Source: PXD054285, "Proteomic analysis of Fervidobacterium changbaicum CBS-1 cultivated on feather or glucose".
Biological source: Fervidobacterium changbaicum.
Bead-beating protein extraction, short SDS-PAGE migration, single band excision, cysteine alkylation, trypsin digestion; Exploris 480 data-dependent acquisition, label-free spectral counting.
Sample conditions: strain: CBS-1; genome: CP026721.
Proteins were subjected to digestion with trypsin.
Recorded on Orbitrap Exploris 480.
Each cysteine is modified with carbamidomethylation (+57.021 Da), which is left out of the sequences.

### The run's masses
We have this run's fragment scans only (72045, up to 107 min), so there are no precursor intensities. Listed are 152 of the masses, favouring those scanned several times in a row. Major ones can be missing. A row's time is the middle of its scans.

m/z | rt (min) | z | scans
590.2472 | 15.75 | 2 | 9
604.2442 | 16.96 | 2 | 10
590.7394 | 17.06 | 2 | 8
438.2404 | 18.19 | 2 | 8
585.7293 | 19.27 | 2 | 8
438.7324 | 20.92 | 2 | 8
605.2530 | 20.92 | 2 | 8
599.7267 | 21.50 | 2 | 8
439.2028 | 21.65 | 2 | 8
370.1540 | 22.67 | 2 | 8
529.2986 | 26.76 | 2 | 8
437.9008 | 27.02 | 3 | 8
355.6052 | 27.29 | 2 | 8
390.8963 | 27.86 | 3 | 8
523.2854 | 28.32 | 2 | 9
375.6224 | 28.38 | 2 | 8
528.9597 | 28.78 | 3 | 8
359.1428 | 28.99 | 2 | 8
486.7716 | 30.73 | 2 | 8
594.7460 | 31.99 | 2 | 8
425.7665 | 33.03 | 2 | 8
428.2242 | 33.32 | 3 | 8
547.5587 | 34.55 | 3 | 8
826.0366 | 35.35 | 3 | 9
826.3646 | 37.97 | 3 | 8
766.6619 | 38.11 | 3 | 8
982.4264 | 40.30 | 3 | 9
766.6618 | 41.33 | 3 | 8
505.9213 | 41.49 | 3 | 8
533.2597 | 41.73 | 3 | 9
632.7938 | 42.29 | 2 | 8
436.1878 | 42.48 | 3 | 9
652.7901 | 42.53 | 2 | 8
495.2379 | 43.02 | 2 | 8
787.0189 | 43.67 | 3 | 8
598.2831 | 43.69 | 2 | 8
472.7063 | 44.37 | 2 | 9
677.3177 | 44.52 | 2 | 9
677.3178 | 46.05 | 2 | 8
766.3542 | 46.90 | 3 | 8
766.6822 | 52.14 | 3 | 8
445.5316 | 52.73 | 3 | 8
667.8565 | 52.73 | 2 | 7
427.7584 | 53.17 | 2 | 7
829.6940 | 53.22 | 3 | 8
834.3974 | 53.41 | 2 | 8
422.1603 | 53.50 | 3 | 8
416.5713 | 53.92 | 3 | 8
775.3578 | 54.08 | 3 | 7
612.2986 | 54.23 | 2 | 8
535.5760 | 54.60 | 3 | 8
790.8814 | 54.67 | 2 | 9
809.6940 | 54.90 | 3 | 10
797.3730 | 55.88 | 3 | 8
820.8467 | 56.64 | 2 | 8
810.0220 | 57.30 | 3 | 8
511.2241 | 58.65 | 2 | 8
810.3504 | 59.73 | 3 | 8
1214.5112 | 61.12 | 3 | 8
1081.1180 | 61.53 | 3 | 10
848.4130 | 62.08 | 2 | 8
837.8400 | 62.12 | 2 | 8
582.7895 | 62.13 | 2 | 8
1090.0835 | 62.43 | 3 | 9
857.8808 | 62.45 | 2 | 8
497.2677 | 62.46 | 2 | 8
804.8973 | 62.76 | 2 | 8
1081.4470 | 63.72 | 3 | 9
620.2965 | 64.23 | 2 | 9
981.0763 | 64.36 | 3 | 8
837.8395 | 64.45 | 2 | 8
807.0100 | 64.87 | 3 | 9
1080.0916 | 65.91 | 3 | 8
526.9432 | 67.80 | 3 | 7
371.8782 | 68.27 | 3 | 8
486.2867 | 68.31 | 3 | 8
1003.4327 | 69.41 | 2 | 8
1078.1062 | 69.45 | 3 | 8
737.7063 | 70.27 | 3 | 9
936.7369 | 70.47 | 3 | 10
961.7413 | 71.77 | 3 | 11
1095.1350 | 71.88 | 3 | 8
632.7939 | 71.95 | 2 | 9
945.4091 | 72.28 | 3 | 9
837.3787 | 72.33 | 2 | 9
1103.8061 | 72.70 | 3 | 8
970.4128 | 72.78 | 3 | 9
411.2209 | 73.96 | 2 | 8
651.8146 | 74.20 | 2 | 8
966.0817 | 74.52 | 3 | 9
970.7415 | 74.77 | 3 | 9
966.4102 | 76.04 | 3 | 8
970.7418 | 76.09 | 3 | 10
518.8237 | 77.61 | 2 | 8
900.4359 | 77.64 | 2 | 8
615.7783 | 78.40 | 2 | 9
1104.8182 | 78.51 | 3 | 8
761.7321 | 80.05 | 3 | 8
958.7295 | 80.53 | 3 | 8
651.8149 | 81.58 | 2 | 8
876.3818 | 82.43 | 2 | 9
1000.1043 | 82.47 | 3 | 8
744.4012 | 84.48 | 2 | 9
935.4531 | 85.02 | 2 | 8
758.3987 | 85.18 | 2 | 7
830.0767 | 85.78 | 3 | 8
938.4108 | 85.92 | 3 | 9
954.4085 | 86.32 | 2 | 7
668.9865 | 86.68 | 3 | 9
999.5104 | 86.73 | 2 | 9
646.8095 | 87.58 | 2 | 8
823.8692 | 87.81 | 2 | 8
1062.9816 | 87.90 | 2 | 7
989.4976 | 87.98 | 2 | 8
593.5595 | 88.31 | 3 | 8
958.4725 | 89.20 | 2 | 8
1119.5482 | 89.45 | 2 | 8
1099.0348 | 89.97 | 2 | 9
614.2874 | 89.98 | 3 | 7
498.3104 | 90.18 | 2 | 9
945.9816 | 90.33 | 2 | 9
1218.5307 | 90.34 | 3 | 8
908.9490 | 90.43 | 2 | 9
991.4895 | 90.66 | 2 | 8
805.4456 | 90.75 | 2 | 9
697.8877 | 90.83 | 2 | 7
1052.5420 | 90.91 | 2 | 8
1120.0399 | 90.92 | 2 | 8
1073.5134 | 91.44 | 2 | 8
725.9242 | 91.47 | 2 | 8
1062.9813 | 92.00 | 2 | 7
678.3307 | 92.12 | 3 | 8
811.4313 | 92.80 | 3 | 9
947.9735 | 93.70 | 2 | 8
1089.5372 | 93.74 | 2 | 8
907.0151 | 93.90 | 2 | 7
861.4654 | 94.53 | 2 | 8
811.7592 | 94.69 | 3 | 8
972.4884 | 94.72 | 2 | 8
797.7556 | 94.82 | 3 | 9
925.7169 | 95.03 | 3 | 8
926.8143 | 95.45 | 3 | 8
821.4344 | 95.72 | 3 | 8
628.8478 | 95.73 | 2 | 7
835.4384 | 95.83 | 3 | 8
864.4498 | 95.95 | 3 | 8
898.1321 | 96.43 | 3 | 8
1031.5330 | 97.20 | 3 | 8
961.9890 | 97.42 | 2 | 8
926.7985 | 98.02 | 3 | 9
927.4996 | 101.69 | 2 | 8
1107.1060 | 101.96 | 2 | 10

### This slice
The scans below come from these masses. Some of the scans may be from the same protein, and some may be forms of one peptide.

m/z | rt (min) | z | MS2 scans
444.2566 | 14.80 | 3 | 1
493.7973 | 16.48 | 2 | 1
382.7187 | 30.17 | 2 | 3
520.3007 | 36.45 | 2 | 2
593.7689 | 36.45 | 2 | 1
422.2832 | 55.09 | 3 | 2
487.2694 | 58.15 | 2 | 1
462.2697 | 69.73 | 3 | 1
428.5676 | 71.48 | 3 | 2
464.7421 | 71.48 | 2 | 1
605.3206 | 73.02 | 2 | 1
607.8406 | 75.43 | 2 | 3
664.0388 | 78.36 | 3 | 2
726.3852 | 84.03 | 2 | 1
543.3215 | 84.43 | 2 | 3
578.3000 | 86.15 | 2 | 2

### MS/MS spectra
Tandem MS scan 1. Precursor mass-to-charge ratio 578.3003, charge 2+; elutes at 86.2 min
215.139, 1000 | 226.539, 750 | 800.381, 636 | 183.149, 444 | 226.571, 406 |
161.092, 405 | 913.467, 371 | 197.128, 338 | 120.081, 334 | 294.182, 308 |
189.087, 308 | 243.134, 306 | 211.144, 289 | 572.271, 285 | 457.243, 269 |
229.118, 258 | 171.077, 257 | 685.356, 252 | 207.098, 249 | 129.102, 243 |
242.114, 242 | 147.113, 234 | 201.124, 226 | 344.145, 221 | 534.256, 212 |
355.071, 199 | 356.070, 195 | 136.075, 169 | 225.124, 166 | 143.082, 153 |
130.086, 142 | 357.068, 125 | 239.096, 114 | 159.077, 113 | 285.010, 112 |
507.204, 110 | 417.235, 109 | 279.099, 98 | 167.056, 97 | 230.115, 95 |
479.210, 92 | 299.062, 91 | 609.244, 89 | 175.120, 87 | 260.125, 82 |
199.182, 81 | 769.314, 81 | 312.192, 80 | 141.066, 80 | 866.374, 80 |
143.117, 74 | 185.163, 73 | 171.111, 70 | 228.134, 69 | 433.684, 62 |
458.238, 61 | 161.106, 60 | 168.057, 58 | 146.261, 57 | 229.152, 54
Matches: {"ELIDIDYFK": "confident, 99%"}
Ion assignments: 120.08 -> immonium F, 129.10 -> y1-H2O, 130.09 -> y1-NH3, 136.08 -> immonium Y, 147.11 -> y1, 215.14 -> a2, 225.12 -> b2-H2O, 243.13 -> b2, 294.18 -> y2, 344.15 -> int. DID, 457.24 -> y3, 572.27 -> y4, 685.36 -> y5, 800.38 -> y6, 913.47 -> y7

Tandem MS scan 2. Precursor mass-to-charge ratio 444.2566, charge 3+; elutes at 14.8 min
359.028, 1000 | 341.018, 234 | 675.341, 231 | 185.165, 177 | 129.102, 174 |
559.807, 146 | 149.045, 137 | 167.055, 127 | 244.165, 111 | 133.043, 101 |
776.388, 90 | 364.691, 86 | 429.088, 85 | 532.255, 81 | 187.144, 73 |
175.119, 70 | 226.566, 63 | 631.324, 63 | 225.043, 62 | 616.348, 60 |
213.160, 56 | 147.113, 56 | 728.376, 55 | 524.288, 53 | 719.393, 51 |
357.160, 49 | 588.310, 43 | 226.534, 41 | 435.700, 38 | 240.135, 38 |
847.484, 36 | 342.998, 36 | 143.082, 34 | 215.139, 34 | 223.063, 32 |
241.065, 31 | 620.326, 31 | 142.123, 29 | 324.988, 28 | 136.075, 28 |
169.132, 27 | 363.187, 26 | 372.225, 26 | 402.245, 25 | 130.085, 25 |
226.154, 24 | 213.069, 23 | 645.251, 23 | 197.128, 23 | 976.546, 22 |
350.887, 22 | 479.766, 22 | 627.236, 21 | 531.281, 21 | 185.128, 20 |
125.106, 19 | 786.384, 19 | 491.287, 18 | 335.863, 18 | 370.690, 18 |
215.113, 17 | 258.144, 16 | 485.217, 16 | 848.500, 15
Matches: {"VLAAEKVEKSEK": "confident, 99%"}
Ion assignments: 129.10 -> y1-H2O, 130.09 -> y1-NH3, 147.11 -> y1, 185.17 -> a2, 213.16 -> b2, 258.14 -> y2-H2O, 363.19 -> y3, 479.77 -> y8-H2O^2+, 491.29 -> y4, 524.29 -> y9^2+, 559.81 -> y10^2+, 616.35 -> y11^2+, 620.33 -> y5, 719.39 -> y6, 847.48 -> y7
Probably co-isolated: CPVCGAPK (2+), giving 244.17 -> y2, 357.16 -> b3, 372.23 -> y4, 532.26 -> y5, 631.32 -> y6, 645.25 -> b6, 728.38 -> y7

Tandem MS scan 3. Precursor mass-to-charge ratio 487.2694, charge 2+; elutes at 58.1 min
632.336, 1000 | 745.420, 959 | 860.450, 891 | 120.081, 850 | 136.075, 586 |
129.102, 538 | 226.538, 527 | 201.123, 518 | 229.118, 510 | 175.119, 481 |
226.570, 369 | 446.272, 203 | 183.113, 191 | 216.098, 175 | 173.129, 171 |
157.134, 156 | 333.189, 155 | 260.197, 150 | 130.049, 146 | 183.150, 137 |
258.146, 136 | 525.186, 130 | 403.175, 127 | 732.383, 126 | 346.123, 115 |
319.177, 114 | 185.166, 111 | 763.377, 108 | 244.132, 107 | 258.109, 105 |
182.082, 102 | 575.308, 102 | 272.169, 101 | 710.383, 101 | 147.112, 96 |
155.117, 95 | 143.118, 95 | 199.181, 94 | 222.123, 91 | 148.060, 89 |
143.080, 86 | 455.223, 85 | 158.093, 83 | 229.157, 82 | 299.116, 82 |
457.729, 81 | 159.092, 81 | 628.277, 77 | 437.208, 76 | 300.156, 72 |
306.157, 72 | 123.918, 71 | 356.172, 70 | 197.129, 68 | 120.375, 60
Matches: {"IDLGELGTR": "confident, 99%"}
Ion assignments: 158.09 -> y1-NH3, 175.12 -> y1, 201.12 -> a2, 229.12 -> b2, 300.16 -> int. LGE, 333.19 -> y3, 446.27 -> y4, 575.31 -> y5, 632.34 -> y6, 745.42 -> y7, 860.45 -> y8

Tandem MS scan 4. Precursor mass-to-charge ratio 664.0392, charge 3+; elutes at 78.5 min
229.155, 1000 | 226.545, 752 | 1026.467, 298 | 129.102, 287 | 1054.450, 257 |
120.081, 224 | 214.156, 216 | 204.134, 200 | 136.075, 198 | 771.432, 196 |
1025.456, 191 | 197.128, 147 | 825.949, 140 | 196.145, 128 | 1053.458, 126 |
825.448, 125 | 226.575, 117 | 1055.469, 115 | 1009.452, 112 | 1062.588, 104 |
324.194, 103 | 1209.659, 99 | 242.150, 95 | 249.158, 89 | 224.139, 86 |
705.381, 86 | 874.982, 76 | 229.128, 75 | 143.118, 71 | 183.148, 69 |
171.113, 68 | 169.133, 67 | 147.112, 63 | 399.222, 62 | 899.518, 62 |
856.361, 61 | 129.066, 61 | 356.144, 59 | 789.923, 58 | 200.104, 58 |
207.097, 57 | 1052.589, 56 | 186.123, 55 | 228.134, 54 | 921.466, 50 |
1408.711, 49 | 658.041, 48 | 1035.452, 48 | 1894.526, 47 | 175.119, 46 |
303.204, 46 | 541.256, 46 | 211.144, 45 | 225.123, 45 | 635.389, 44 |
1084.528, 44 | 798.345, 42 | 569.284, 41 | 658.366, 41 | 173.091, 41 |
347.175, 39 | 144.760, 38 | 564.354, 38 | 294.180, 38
Matches: {"QIVAGIAQFYKPEELVGK": "confident, 99%"}
Ion assignments: 120.08 -> immonium F, 129.10 -> y1-H2O, 136.08 -> immonium Y, 147.11 -> y1, 186.12 -> y2-H2O, 204.13 -> y2, 214.16 -> a2, 224.14 -> b2-H2O, 225.12 -> b2-NH3, 228.13 -> int. VAG, 242.15 -> b2, 303.20 -> y3, 324.19 -> b3-NH3, 356.14 -> int. PEE, 399.22 -> int. ELVG, 564.35 -> b6-H2O, 635.39 -> b7-H2O, 658.04 -> p-H2O^3+, 658.37 -> p-NH3^3+, 771.43 -> y7, 789.92 -> y14^2+, 825.45 -> y15^2+, 825.95 -> y15^2+ iso1, 874.98 -> y16^2+, 899.52 -> y8, 1062.59 -> y9, 1209.66 -> y10

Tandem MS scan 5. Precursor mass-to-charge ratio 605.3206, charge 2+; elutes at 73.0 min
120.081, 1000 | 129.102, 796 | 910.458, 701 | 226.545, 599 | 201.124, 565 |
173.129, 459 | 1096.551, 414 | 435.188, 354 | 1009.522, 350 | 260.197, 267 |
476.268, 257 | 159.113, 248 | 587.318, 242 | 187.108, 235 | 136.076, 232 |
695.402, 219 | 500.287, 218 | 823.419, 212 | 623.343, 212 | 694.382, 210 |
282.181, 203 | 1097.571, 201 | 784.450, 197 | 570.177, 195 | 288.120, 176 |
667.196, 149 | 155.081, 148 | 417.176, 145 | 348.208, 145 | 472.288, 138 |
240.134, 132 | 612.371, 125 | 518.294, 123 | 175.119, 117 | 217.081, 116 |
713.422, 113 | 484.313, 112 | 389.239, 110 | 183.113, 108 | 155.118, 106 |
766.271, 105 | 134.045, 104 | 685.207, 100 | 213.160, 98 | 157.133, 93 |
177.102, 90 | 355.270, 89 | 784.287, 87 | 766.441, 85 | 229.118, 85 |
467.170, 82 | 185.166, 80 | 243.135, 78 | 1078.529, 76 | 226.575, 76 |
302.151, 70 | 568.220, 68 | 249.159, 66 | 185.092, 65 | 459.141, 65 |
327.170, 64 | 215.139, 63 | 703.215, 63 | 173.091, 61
Matches: {"LSVSEAFSEKL": "confident, 99%"}
Ion assignments: 120.08 -> immonium F, 159.11 -> int. SV-CO, 173.13 -> a2, 183.11 -> b2-H2O, 187.11 -> int. SV, 201.12 -> b2, 217.08 -> int. SE, 260.20 -> y2, 282.18 -> b3-H2O, 288.12 -> int. SEA, 389.24 -> y3, 435.19 -> int. SEAF, 476.27 -> y4, 623.34 -> y5, 694.38 -> y6, 823.42 -> y7, 910.46 -> y8, 1009.52 -> y9, 1078.53 -> b10, 1096.55 -> y10

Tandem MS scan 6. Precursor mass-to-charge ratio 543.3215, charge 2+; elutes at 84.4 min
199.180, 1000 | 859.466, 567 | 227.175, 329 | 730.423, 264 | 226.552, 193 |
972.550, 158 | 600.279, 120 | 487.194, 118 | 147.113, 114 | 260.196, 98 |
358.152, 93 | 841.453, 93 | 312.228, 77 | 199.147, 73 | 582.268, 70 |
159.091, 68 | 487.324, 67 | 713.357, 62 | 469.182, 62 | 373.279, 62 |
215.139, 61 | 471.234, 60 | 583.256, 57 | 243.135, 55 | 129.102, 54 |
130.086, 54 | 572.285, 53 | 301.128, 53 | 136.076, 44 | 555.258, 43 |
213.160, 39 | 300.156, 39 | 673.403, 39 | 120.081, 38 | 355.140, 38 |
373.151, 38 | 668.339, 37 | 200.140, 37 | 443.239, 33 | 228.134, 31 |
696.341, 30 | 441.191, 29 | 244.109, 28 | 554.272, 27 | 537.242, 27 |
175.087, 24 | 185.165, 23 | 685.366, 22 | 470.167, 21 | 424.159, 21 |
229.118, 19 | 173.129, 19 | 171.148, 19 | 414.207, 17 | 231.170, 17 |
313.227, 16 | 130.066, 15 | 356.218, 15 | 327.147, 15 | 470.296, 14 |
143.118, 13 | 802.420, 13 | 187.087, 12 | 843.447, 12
Matches: {"LLEGWNILK": "confident, 99%"}
Ion assignments: 129.10 -> y1-H2O, 130.09 -> y1-NH3, 147.11 -> y1, 159.09 -> immonium W, 199.18 -> a2, 200.14 -> int. NI-CO, 215.14 -> int. LE-CO, 227.18 -> b2, 228.13 -> int. NI, 243.14 -> int. LE, 244.11 -> int. GW, 260.20 -> y2, 300.16 -> int. LEG, 301.13 -> int. WN, 355.14 -> int. EGW-H2O, 356.22 -> b3, 358.15 -> int. GWN, 373.15 -> int. EGW, 373.28 -> y3, 470.30 -> y4-NH3, 471.23 -> int. GWNI, 487.19 -> int. EGWN, 487.32 -> y4, 673.40 -> y5, 685.37 -> a6, 696.34 -> b6-NH3, 713.36 -> b6, 730.42 -> y6, 841.45 -> y7-H2O, 859.47 -> y7, 972.55 -> y8

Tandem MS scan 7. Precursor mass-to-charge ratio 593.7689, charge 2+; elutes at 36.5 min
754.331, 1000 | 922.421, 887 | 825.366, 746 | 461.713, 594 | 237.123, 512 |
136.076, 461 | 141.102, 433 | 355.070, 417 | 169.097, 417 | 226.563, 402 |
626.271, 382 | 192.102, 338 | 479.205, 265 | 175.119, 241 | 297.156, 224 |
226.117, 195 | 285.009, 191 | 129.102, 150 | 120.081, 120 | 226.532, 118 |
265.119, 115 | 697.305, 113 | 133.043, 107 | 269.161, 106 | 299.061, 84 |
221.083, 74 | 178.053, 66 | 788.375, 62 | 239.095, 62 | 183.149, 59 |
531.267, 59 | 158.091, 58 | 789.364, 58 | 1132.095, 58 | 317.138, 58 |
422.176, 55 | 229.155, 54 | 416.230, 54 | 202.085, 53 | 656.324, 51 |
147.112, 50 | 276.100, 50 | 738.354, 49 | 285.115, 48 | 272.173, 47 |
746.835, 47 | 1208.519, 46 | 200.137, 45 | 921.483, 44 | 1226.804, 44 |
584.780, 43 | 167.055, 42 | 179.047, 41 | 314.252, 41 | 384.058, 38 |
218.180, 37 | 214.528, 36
Matches: {"YTPAGAFGSCR": "confident, 99%"}
Ion assignments: 120.08 -> immonium F, 133.04 -> immonium C(cam), 136.08 -> immonium Y, 141.10 -> int. PA-CO, 158.09 -> y1-NH3, 169.10 -> int. PA, 175.12 -> y1, 226.12 -> int. PAG, 237.12 -> a2, 265.12 -> b2, 297.16 -> int. PAGA, 317.14 -> y2-H2O, 461.71 -> y9^2+, 479.21 -> y4, 626.27 -> y5, 697.31 -> y6, 754.33 -> y7, 825.37 -> y8, 922.42 -> y9

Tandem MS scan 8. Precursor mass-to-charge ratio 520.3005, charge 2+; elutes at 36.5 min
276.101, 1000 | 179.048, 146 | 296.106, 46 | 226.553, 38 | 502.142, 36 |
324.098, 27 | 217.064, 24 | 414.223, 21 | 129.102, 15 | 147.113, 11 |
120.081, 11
Matches: {"VIHGEPLFK": "fairly confident, 90%"}
Ion assignments: 120.08 -> immonium F, 129.10 -> y1-H2O, 147.11 -> y1, 414.22 -> y7^2+

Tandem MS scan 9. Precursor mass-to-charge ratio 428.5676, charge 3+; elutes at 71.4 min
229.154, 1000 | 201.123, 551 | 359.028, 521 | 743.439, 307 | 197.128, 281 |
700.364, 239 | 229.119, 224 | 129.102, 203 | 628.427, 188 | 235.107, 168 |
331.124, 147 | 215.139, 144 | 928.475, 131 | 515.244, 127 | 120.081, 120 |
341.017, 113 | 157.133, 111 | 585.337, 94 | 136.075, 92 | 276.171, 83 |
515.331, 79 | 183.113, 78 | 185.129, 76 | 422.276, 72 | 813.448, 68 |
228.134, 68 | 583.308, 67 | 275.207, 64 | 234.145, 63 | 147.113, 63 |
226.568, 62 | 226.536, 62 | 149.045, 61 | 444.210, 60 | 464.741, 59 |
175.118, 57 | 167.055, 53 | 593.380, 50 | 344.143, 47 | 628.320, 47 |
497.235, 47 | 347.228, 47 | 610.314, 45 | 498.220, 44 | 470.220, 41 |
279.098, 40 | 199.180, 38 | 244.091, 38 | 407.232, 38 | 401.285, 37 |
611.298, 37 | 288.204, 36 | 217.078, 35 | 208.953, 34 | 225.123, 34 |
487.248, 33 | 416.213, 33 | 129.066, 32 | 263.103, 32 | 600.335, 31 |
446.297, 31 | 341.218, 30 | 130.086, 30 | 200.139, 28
Against scan 1, this peptide measures about 128.09 Da heavier. Shared peaks include scan 1's y1. Moved by the same mass: that scan's y2 to 422.28 (y3 here), y3 to 585.34 (y4 here), y4 to 700.36 (y5 here), y5 to 813.45 (y6 here), y6 to 928.48 (y7 here).
Matches: {"ELIDIDYFKK": "confident, 99%"}
Ion assignments: 120.08 -> immonium F, 129.10 -> y1-H2O, 130.09 -> y1-NH3, 136.08 -> immonium Y, 147.11 -> y1, 215.14 -> a2, 225.12 -> b2-H2O, 275.21 -> y2, 407.23 -> y6^2+, 422.28 -> y3, 464.74 -> y7^2+, 585.34 -> y4, 700.36 -> y5, 813.45 -> y6, 928.48 -> y7

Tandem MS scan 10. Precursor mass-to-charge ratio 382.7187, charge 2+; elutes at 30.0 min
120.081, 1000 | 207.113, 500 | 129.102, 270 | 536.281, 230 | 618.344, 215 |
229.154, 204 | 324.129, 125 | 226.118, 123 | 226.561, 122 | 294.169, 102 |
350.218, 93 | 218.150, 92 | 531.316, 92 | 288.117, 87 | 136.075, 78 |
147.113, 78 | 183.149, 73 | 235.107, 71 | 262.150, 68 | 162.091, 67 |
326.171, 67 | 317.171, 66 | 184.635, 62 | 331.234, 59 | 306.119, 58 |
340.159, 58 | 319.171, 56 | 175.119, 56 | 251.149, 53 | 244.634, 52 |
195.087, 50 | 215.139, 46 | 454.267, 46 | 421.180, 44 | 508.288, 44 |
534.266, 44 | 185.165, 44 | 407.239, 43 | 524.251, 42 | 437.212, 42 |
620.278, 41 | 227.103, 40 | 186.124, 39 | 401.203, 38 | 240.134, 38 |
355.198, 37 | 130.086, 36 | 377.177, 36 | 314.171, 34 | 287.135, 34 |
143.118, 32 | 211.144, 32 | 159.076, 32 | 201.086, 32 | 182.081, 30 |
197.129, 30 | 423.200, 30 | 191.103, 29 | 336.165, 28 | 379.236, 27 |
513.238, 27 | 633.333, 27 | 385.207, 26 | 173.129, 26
Matches: unknown

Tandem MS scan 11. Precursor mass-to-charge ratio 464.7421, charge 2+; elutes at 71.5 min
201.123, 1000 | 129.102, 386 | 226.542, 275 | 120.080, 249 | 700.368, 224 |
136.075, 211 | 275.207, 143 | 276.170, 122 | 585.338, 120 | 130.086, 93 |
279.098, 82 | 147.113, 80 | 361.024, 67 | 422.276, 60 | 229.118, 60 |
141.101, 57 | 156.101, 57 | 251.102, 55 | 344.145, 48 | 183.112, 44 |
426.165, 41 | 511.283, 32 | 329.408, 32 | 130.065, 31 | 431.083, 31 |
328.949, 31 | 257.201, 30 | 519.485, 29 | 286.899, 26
Relative to scan 9, this peptide measures about 355.21 Da lighter. Recurring here: that scan's y1, y2, y3, y4 and y5.
Matches: {"DIDYFKK": "confident, 99%"}
Ion assignments: 120.08 -> immonium F, 129.10 -> y1-H2O, 130.09 -> y1-NH3, 136.08 -> immonium Y, 147.11 -> y1, 201.12 -> a2, 229.12 -> b2, 251.10 -> int. DY-CO, 275.21 -> y2, 276.17 -> int. FK, 279.10 -> int. DY, 344.15 -> b3, 422.28 -> y3, 426.17 -> int. DYF, 585.34 -> y4, 700.37 -> y5

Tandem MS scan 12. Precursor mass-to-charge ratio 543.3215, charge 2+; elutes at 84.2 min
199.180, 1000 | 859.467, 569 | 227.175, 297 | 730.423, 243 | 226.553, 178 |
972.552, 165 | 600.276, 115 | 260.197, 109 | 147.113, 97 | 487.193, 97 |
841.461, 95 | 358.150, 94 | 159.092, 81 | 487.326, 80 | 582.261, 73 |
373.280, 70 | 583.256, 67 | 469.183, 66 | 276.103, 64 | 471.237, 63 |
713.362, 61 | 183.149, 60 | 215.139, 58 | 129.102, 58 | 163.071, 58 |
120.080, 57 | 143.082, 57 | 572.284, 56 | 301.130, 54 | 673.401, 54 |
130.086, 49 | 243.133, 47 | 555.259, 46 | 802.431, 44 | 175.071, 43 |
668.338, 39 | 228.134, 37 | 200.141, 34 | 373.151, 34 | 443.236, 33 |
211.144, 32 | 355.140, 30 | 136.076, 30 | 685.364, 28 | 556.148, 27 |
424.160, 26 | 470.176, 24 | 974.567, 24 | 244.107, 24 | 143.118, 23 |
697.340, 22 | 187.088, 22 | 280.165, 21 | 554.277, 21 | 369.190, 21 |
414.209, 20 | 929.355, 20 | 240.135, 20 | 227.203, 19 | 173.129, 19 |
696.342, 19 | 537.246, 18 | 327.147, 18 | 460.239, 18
Same precursor as scan 6 and at about the same time. The peaks in common include that scan's y1, y2, y3, y4, y5, y6, y7 and y8.
Matches: {"LLEGWNILK": "confident, 99%"}
Ion assignments: 129.10 -> y1-H2O, 130.09 -> y1-NH3, 147.11 -> y1, 159.09 -> immonium W, 199.18 -> a2, 200.14 -> int. NI-CO, 215.14 -> int. LE-CO, 227.18 -> b2, 228.13 -> int. NI, 243.13 -> int. LE, 244.11 -> int. GW, 260.20 -> y2, 301.13 -> int. WN, 355.14 -> int. EGW-H2O, 358.15 -> int. GWN, 373.15 -> int. EGW, 373.28 -> y3, 471.24 -> int. GWNI, 487.19 -> int. EGWN, 487.33 -> y4, 673.40 -> y5, 685.36 -> a6, 713.36 -> b6, 730.42 -> y6, 841.46 -> y7-H2O, 859.47 -> y7, 972.55 -> y8

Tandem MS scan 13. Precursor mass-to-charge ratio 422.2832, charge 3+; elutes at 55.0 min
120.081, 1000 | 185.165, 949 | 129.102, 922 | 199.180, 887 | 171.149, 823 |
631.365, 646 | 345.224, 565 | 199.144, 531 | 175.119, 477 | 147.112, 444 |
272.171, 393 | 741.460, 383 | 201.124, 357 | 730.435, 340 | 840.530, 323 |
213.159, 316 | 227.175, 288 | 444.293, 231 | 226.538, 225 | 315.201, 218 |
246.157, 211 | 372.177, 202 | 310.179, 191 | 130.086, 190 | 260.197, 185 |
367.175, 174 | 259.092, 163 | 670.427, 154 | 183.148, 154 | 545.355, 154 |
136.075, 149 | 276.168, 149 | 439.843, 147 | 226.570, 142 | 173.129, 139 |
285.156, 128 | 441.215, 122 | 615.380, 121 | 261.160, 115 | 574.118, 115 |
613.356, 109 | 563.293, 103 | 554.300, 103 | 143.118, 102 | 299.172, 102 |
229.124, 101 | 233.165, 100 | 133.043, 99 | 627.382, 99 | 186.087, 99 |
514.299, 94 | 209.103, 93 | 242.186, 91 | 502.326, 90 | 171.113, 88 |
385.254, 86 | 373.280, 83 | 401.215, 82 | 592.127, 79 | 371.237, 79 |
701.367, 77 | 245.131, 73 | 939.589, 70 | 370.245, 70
Matches: {"LIVVVANLKPAK": "confident, 99%"}
Ion assignments: 129.10 -> y1-H2O, 130.09 -> y1-NH3, 147.11 -> y1, 199.18 -> a2, 201.12 -> y2-NH3, 227.18 -> b2, 285.16 -> int. VAN, 299.17 -> int. ANL, 315.20 -> y3, 371.24 -> y7^2+, 670.43 -> y6, 741.46 -> y7, 840.53 -> y8, 939.59 -> y9
Probably co-isolated: AHTGPVFLMYK (3+), giving 209.10 -> b2, 367.18 -> b4, 441.22 -> y3, 554.30 -> y4, 563.29 -> b6, 701.37 -> y5

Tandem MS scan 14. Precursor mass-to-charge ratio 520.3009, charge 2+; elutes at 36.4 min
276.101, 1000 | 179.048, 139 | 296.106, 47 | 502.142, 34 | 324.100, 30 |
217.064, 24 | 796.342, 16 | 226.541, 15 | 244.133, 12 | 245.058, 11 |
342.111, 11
Matches: {"VIHGEPLFK": "tentative, 60%"}
Ion assignments: -

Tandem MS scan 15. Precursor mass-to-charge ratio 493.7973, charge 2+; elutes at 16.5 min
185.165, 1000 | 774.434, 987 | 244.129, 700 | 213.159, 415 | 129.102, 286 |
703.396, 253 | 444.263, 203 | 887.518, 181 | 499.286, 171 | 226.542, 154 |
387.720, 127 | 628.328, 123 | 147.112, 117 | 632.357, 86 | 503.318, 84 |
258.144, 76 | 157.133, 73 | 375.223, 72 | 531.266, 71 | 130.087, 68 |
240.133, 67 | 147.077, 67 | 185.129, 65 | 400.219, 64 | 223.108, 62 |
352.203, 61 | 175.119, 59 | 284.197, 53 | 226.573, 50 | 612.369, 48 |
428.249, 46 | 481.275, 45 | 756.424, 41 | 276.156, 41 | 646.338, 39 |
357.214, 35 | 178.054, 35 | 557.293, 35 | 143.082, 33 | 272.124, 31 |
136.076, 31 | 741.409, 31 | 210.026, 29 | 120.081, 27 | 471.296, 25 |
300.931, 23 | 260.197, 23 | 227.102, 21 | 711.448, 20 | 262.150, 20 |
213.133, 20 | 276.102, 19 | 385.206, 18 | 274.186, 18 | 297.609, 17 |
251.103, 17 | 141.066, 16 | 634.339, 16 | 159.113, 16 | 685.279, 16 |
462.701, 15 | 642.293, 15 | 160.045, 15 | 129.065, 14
Against scan 2, the neutral mass is about 344.17 Da lighter. The peaks in common include scan 2's b2 and y1. Moved by the same mass, divided by the ion's charge: scan 2's y5 to 276.16 (y2 here), y6 to 375.22 (y3 here), y7 to 503.32 (y4 here), y9^2+ to 352.20 (y6^2+ here), y10^2+ to 387.72 (y7^2+ here).
Matches: {"VLAAEKVEK": "confident, 99%"}
Ion assignments: 129.10 -> y1-H2O, 130.09 -> y1-NH3, 143.08 -> int. AA, 147.11 -> y1, 157.13 -> int. LA-CO, 185.13 -> int. LA, 185.17 -> a2, 213.16 -> b2, 258.14 -> y2-H2O, 272.12 -> int. AAE, 276.16 -> y2, 284.20 -> b3, 352.20 -> y6^2+, 357.21 -> y3-H2O, 375.22 -> y3, 385.21 -> int. LAAE, 387.72 -> y7^2+, 400.22 -> int. AAEK, 428.25 -> int. AEKV, 444.26 -> y8^2+, 503.32 -> y4, 612.37 -> b6, 632.36 -> y5, 703.40 -> y6, 756.42 -> y7-H2O, 774.43 -> y7, 887.52 -> y8

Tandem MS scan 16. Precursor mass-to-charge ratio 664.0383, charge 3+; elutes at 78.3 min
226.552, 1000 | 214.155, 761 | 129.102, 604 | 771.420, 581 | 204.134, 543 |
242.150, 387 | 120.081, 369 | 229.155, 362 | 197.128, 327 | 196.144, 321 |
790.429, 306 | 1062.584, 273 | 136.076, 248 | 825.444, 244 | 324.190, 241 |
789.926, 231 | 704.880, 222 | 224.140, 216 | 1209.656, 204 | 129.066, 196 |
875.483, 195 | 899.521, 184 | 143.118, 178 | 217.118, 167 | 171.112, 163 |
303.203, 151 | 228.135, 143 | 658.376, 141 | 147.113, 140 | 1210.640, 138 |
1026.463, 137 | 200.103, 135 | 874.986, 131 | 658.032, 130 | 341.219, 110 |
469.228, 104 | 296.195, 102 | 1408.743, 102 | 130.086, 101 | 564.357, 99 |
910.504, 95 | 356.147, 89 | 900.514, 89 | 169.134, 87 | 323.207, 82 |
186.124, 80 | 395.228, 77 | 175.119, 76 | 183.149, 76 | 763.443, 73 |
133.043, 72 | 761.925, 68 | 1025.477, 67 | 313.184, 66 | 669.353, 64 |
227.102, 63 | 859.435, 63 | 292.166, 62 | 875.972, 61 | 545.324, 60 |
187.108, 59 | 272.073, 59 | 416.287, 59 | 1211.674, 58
Same precursor as scan 4 and at about the same time. The peaks in common include that scan's y3, y7, y8, y9, y10, y14^2+, y15^2+ and y16^2+.
Matches: {"QIVAGIAQFYKPEELVGK": "confident, 99%"}
Ion assignments: 120.08 -> immonium F, 129.07 -> int. AG, 129.10 -> y1-H2O, 130.09 -> y1-NH3, 136.08 -> immonium Y, 143.12 -> int. VA-CO, 147.11 -> y1, 171.11 -> int. VA, 186.12 -> y2-H2O, 187.11 -> y2-NH3, 200.10 -> int. AQ, 204.13 -> y2, 214.16 -> a2, 224.14 -> b2-H2O, 227.10 -> int. PE, 228.14 -> int. VAG, 242.15 -> b2, 292.17 -> int. YK, 303.20 -> y3, 313.18 -> int. IAQ, 323.21 -> b3-H2O, 324.19 -> b3-NH3, 341.22 -> b3, 356.15 -> int. PEE, 395.23 -> b4-NH3, 416.29 -> y4, 469.23 -> int. PEEL, 545.32 -> y5, 564.36 -> b6-H2O, 658.03 -> p-H2O^3+, 669.35 -> y11^2+, 704.88 -> y12^2+, 763.44 -> b8-H2O, 771.42 -> y7, 789.93 -> y14^2+, 790.43 -> y14^2+ iso1, 825.44 -> y15^2+, 874.99 -> y16^2+, 875.48 -> y16^2+ iso1, 899.52 -> y8, 910.50 -> b9-H2O, 1062.58 -> y9, 1209.66 -> y10, 1408.74 -> y12

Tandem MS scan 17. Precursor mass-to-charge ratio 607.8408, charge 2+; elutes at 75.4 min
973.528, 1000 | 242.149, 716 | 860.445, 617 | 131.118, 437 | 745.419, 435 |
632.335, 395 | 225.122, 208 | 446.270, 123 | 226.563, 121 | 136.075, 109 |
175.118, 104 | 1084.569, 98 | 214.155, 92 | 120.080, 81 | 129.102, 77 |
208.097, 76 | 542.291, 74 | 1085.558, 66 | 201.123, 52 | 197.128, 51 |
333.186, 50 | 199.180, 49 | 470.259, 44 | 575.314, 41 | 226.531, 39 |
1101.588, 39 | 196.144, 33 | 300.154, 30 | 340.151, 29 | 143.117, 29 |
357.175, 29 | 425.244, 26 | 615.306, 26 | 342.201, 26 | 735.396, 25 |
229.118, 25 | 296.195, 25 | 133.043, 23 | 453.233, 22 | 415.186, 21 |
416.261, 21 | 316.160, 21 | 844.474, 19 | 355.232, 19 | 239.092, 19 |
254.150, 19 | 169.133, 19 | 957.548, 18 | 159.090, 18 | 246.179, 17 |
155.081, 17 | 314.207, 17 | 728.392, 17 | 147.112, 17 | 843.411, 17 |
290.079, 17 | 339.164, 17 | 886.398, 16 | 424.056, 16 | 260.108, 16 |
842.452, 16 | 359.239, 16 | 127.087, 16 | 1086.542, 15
Compared with scan 3, this peptide measures about 241.14 Da heavier. Shared peaks include that scan's y1, y3, y4, y5, y6, y7 and y8. Shifted by that mass: scan 3's b2 to 470.26 (b4 here).
Matches: {"LQIDLGELGTR": "confident, 99%"}
Ion assignments: 175.12 -> y1, 201.12 -> int. ID-CO, 214.16 -> a2, 225.12 -> b2-NH3, 229.12 -> int. ID, 242.15 -> b2, 300.15 -> int. LGE, 316.16 -> y3-NH3, 333.19 -> y3, 342.20 -> int. IDL, 355.23 -> b3, 357.18 -> int. QID, 446.27 -> y4, 453.23 -> b4-NH3, 470.26 -> b4, 542.29 -> y10-H2O^2+, 575.31 -> y5, 615.31 -> y6-NH3, 632.34 -> y6, 728.39 -> y7-NH3, 745.42 -> y7, 843.41 -> y8-NH3, 860.45 -> y8, 973.53 -> y9, 1084.57 -> y10-NH3, 1101.59 -> y10

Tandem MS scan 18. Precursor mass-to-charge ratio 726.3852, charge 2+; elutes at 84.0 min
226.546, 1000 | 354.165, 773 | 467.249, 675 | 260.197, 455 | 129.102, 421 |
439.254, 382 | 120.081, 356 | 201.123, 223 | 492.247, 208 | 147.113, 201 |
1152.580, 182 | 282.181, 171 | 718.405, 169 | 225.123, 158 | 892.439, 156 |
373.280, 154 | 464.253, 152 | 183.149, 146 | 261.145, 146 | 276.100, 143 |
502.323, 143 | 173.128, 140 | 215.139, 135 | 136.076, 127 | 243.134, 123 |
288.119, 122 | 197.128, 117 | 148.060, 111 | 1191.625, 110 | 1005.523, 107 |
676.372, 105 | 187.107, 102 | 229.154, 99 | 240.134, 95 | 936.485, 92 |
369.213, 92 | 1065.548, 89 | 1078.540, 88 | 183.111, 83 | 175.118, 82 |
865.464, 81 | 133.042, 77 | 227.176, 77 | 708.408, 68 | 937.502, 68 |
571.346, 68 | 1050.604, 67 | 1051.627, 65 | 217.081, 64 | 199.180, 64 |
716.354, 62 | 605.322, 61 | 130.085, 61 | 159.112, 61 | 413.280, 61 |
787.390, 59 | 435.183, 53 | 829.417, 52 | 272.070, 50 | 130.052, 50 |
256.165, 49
Compared with scan 5, this peptide measures about 242.13 Da heavier. The peaks in common include that scan's b2 and b10. Moved by the same mass: that scan's y2 to 502.32 (y4 here), y4 to 718.41 (y6 here), y5 to 865.46 (y7 here), y7 to 1065.55 (y9 here), y8 to 1152.58 (y10 here).
Matches: {"LSVSEAFSEKLLE": "confident, 99%"}
Ion assignments: 120.08 -> immonium F, 130.05 -> y1-H2O, 148.06 -> y1, 173.13 -> a2, 183.11 -> b2-H2O, 201.12 -> b2, 243.13 -> y2-H2O, 261.15 -> y2, 282.18 -> b3-H2O, 288.12 -> int. SEA, 369.21 -> b4-H2O, 492.25 -> int. FSEK, 502.32 -> y4, 716.35 -> b7-H2O, 718.41 -> y6, 865.46 -> y7, 1065.55 -> y9, 1078.54 -> b10, 1152.58 -> y10, 1191.63 -> b11

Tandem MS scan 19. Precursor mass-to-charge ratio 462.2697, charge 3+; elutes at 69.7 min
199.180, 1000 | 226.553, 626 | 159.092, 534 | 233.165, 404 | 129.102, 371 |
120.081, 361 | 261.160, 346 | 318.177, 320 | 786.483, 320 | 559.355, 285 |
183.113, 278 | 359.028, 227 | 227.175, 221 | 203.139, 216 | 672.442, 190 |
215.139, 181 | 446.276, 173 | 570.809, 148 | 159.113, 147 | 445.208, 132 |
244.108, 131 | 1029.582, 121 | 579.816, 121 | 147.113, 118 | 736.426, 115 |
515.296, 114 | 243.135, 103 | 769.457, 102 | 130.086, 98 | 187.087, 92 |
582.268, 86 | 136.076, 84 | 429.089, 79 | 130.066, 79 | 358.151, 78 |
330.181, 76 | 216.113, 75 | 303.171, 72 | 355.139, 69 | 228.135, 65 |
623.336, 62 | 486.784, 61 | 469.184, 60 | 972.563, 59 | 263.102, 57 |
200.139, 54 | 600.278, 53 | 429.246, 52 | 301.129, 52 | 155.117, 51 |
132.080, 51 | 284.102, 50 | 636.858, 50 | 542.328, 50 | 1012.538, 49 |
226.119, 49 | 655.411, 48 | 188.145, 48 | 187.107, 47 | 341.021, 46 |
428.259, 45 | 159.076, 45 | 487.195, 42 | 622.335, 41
Relative to scan 6, this peptide measures about 299.16 Da heavier. Recurring here: scan 6's b2 and y1. Moved by the same mass: scan 6's y2 to 559.36 (y5 here), y3 to 672.44 (y6 here), y4 to 786.48 (y7 here), y5 to 972.56 (y8 here), y6 to 1029.58 (y9 here).
Matches: {"LLEGWNILKGNK": "confident, 99%"}
Ion assignments: 129.10 -> y1-H2O, 130.09 -> y1-NH3, 147.11 -> y1, 159.09 -> immonium W, 199.18 -> a2, 200.14 -> int. NI-CO, 215.14 -> int. LE-CO, 216.11 -> int. GW-CO, 227.18 -> b2, 228.14 -> int. NI, 243.14 -> int. LE, 244.11 -> int. GW, 301.13 -> int. WN, 318.18 -> y3, 358.15 -> int. GWN, 428.26 -> y4-H2O, 429.25 -> y4-NH3, 446.28 -> y4, 486.78 -> y8^2+, 487.20 -> int. EGWN, 515.30 -> y9^2+, 542.33 -> y5-NH3, 559.36 -> y5, 570.81 -> y10-H2O^2+, 579.82 -> y10^2+, 655.41 -> y6-NH3, 672.44 -> y6, 769.46 -> y7-NH3, 786.48 -> y7, 972.56 -> y8, 1029.58 -> y9

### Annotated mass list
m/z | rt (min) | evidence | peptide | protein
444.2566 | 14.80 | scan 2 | VLAAEKVEKSEK | metG
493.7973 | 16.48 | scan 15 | VLAAEKVEK | metG
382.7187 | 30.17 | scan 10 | unknown | -
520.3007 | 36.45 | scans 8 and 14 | VIHGEPLFK | metG
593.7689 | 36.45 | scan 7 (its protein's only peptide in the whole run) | YTPAGAFGSCR | pfp (rests on one peptide)
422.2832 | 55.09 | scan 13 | LIVVVANLKPAK | metG
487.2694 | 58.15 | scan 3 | IDLGELGTR | metG
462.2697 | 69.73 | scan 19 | LLEGWNILKGNK | metG
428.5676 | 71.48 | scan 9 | ELIDIDYFKK | metG
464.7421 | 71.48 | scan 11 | DIDYFKK | metG
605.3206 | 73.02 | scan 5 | LSVSEAFSEKL | metG
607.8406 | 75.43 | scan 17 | LQIDLGELGTR | metG
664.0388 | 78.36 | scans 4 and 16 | QIVAGIAQFYKPEELVGK | metG
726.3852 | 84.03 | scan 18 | LSVSEAFSEKLLE | metG
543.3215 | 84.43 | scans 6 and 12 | LLEGWNILK | metG
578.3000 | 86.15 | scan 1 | ELIDIDYFK | metG

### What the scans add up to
- Scans 1, 2, 3, 4, 5, 6, 8, 9, 11, 12, 13, 15, 16, 17, 18 and 19: 14 peptides of Methionine--tRNA ligase (metG, A0ABX5QQR1). These scans cover residues 475-505, 548-557, 565-576 and 580-620 of its 655 residues. Scan 14 may belong here too.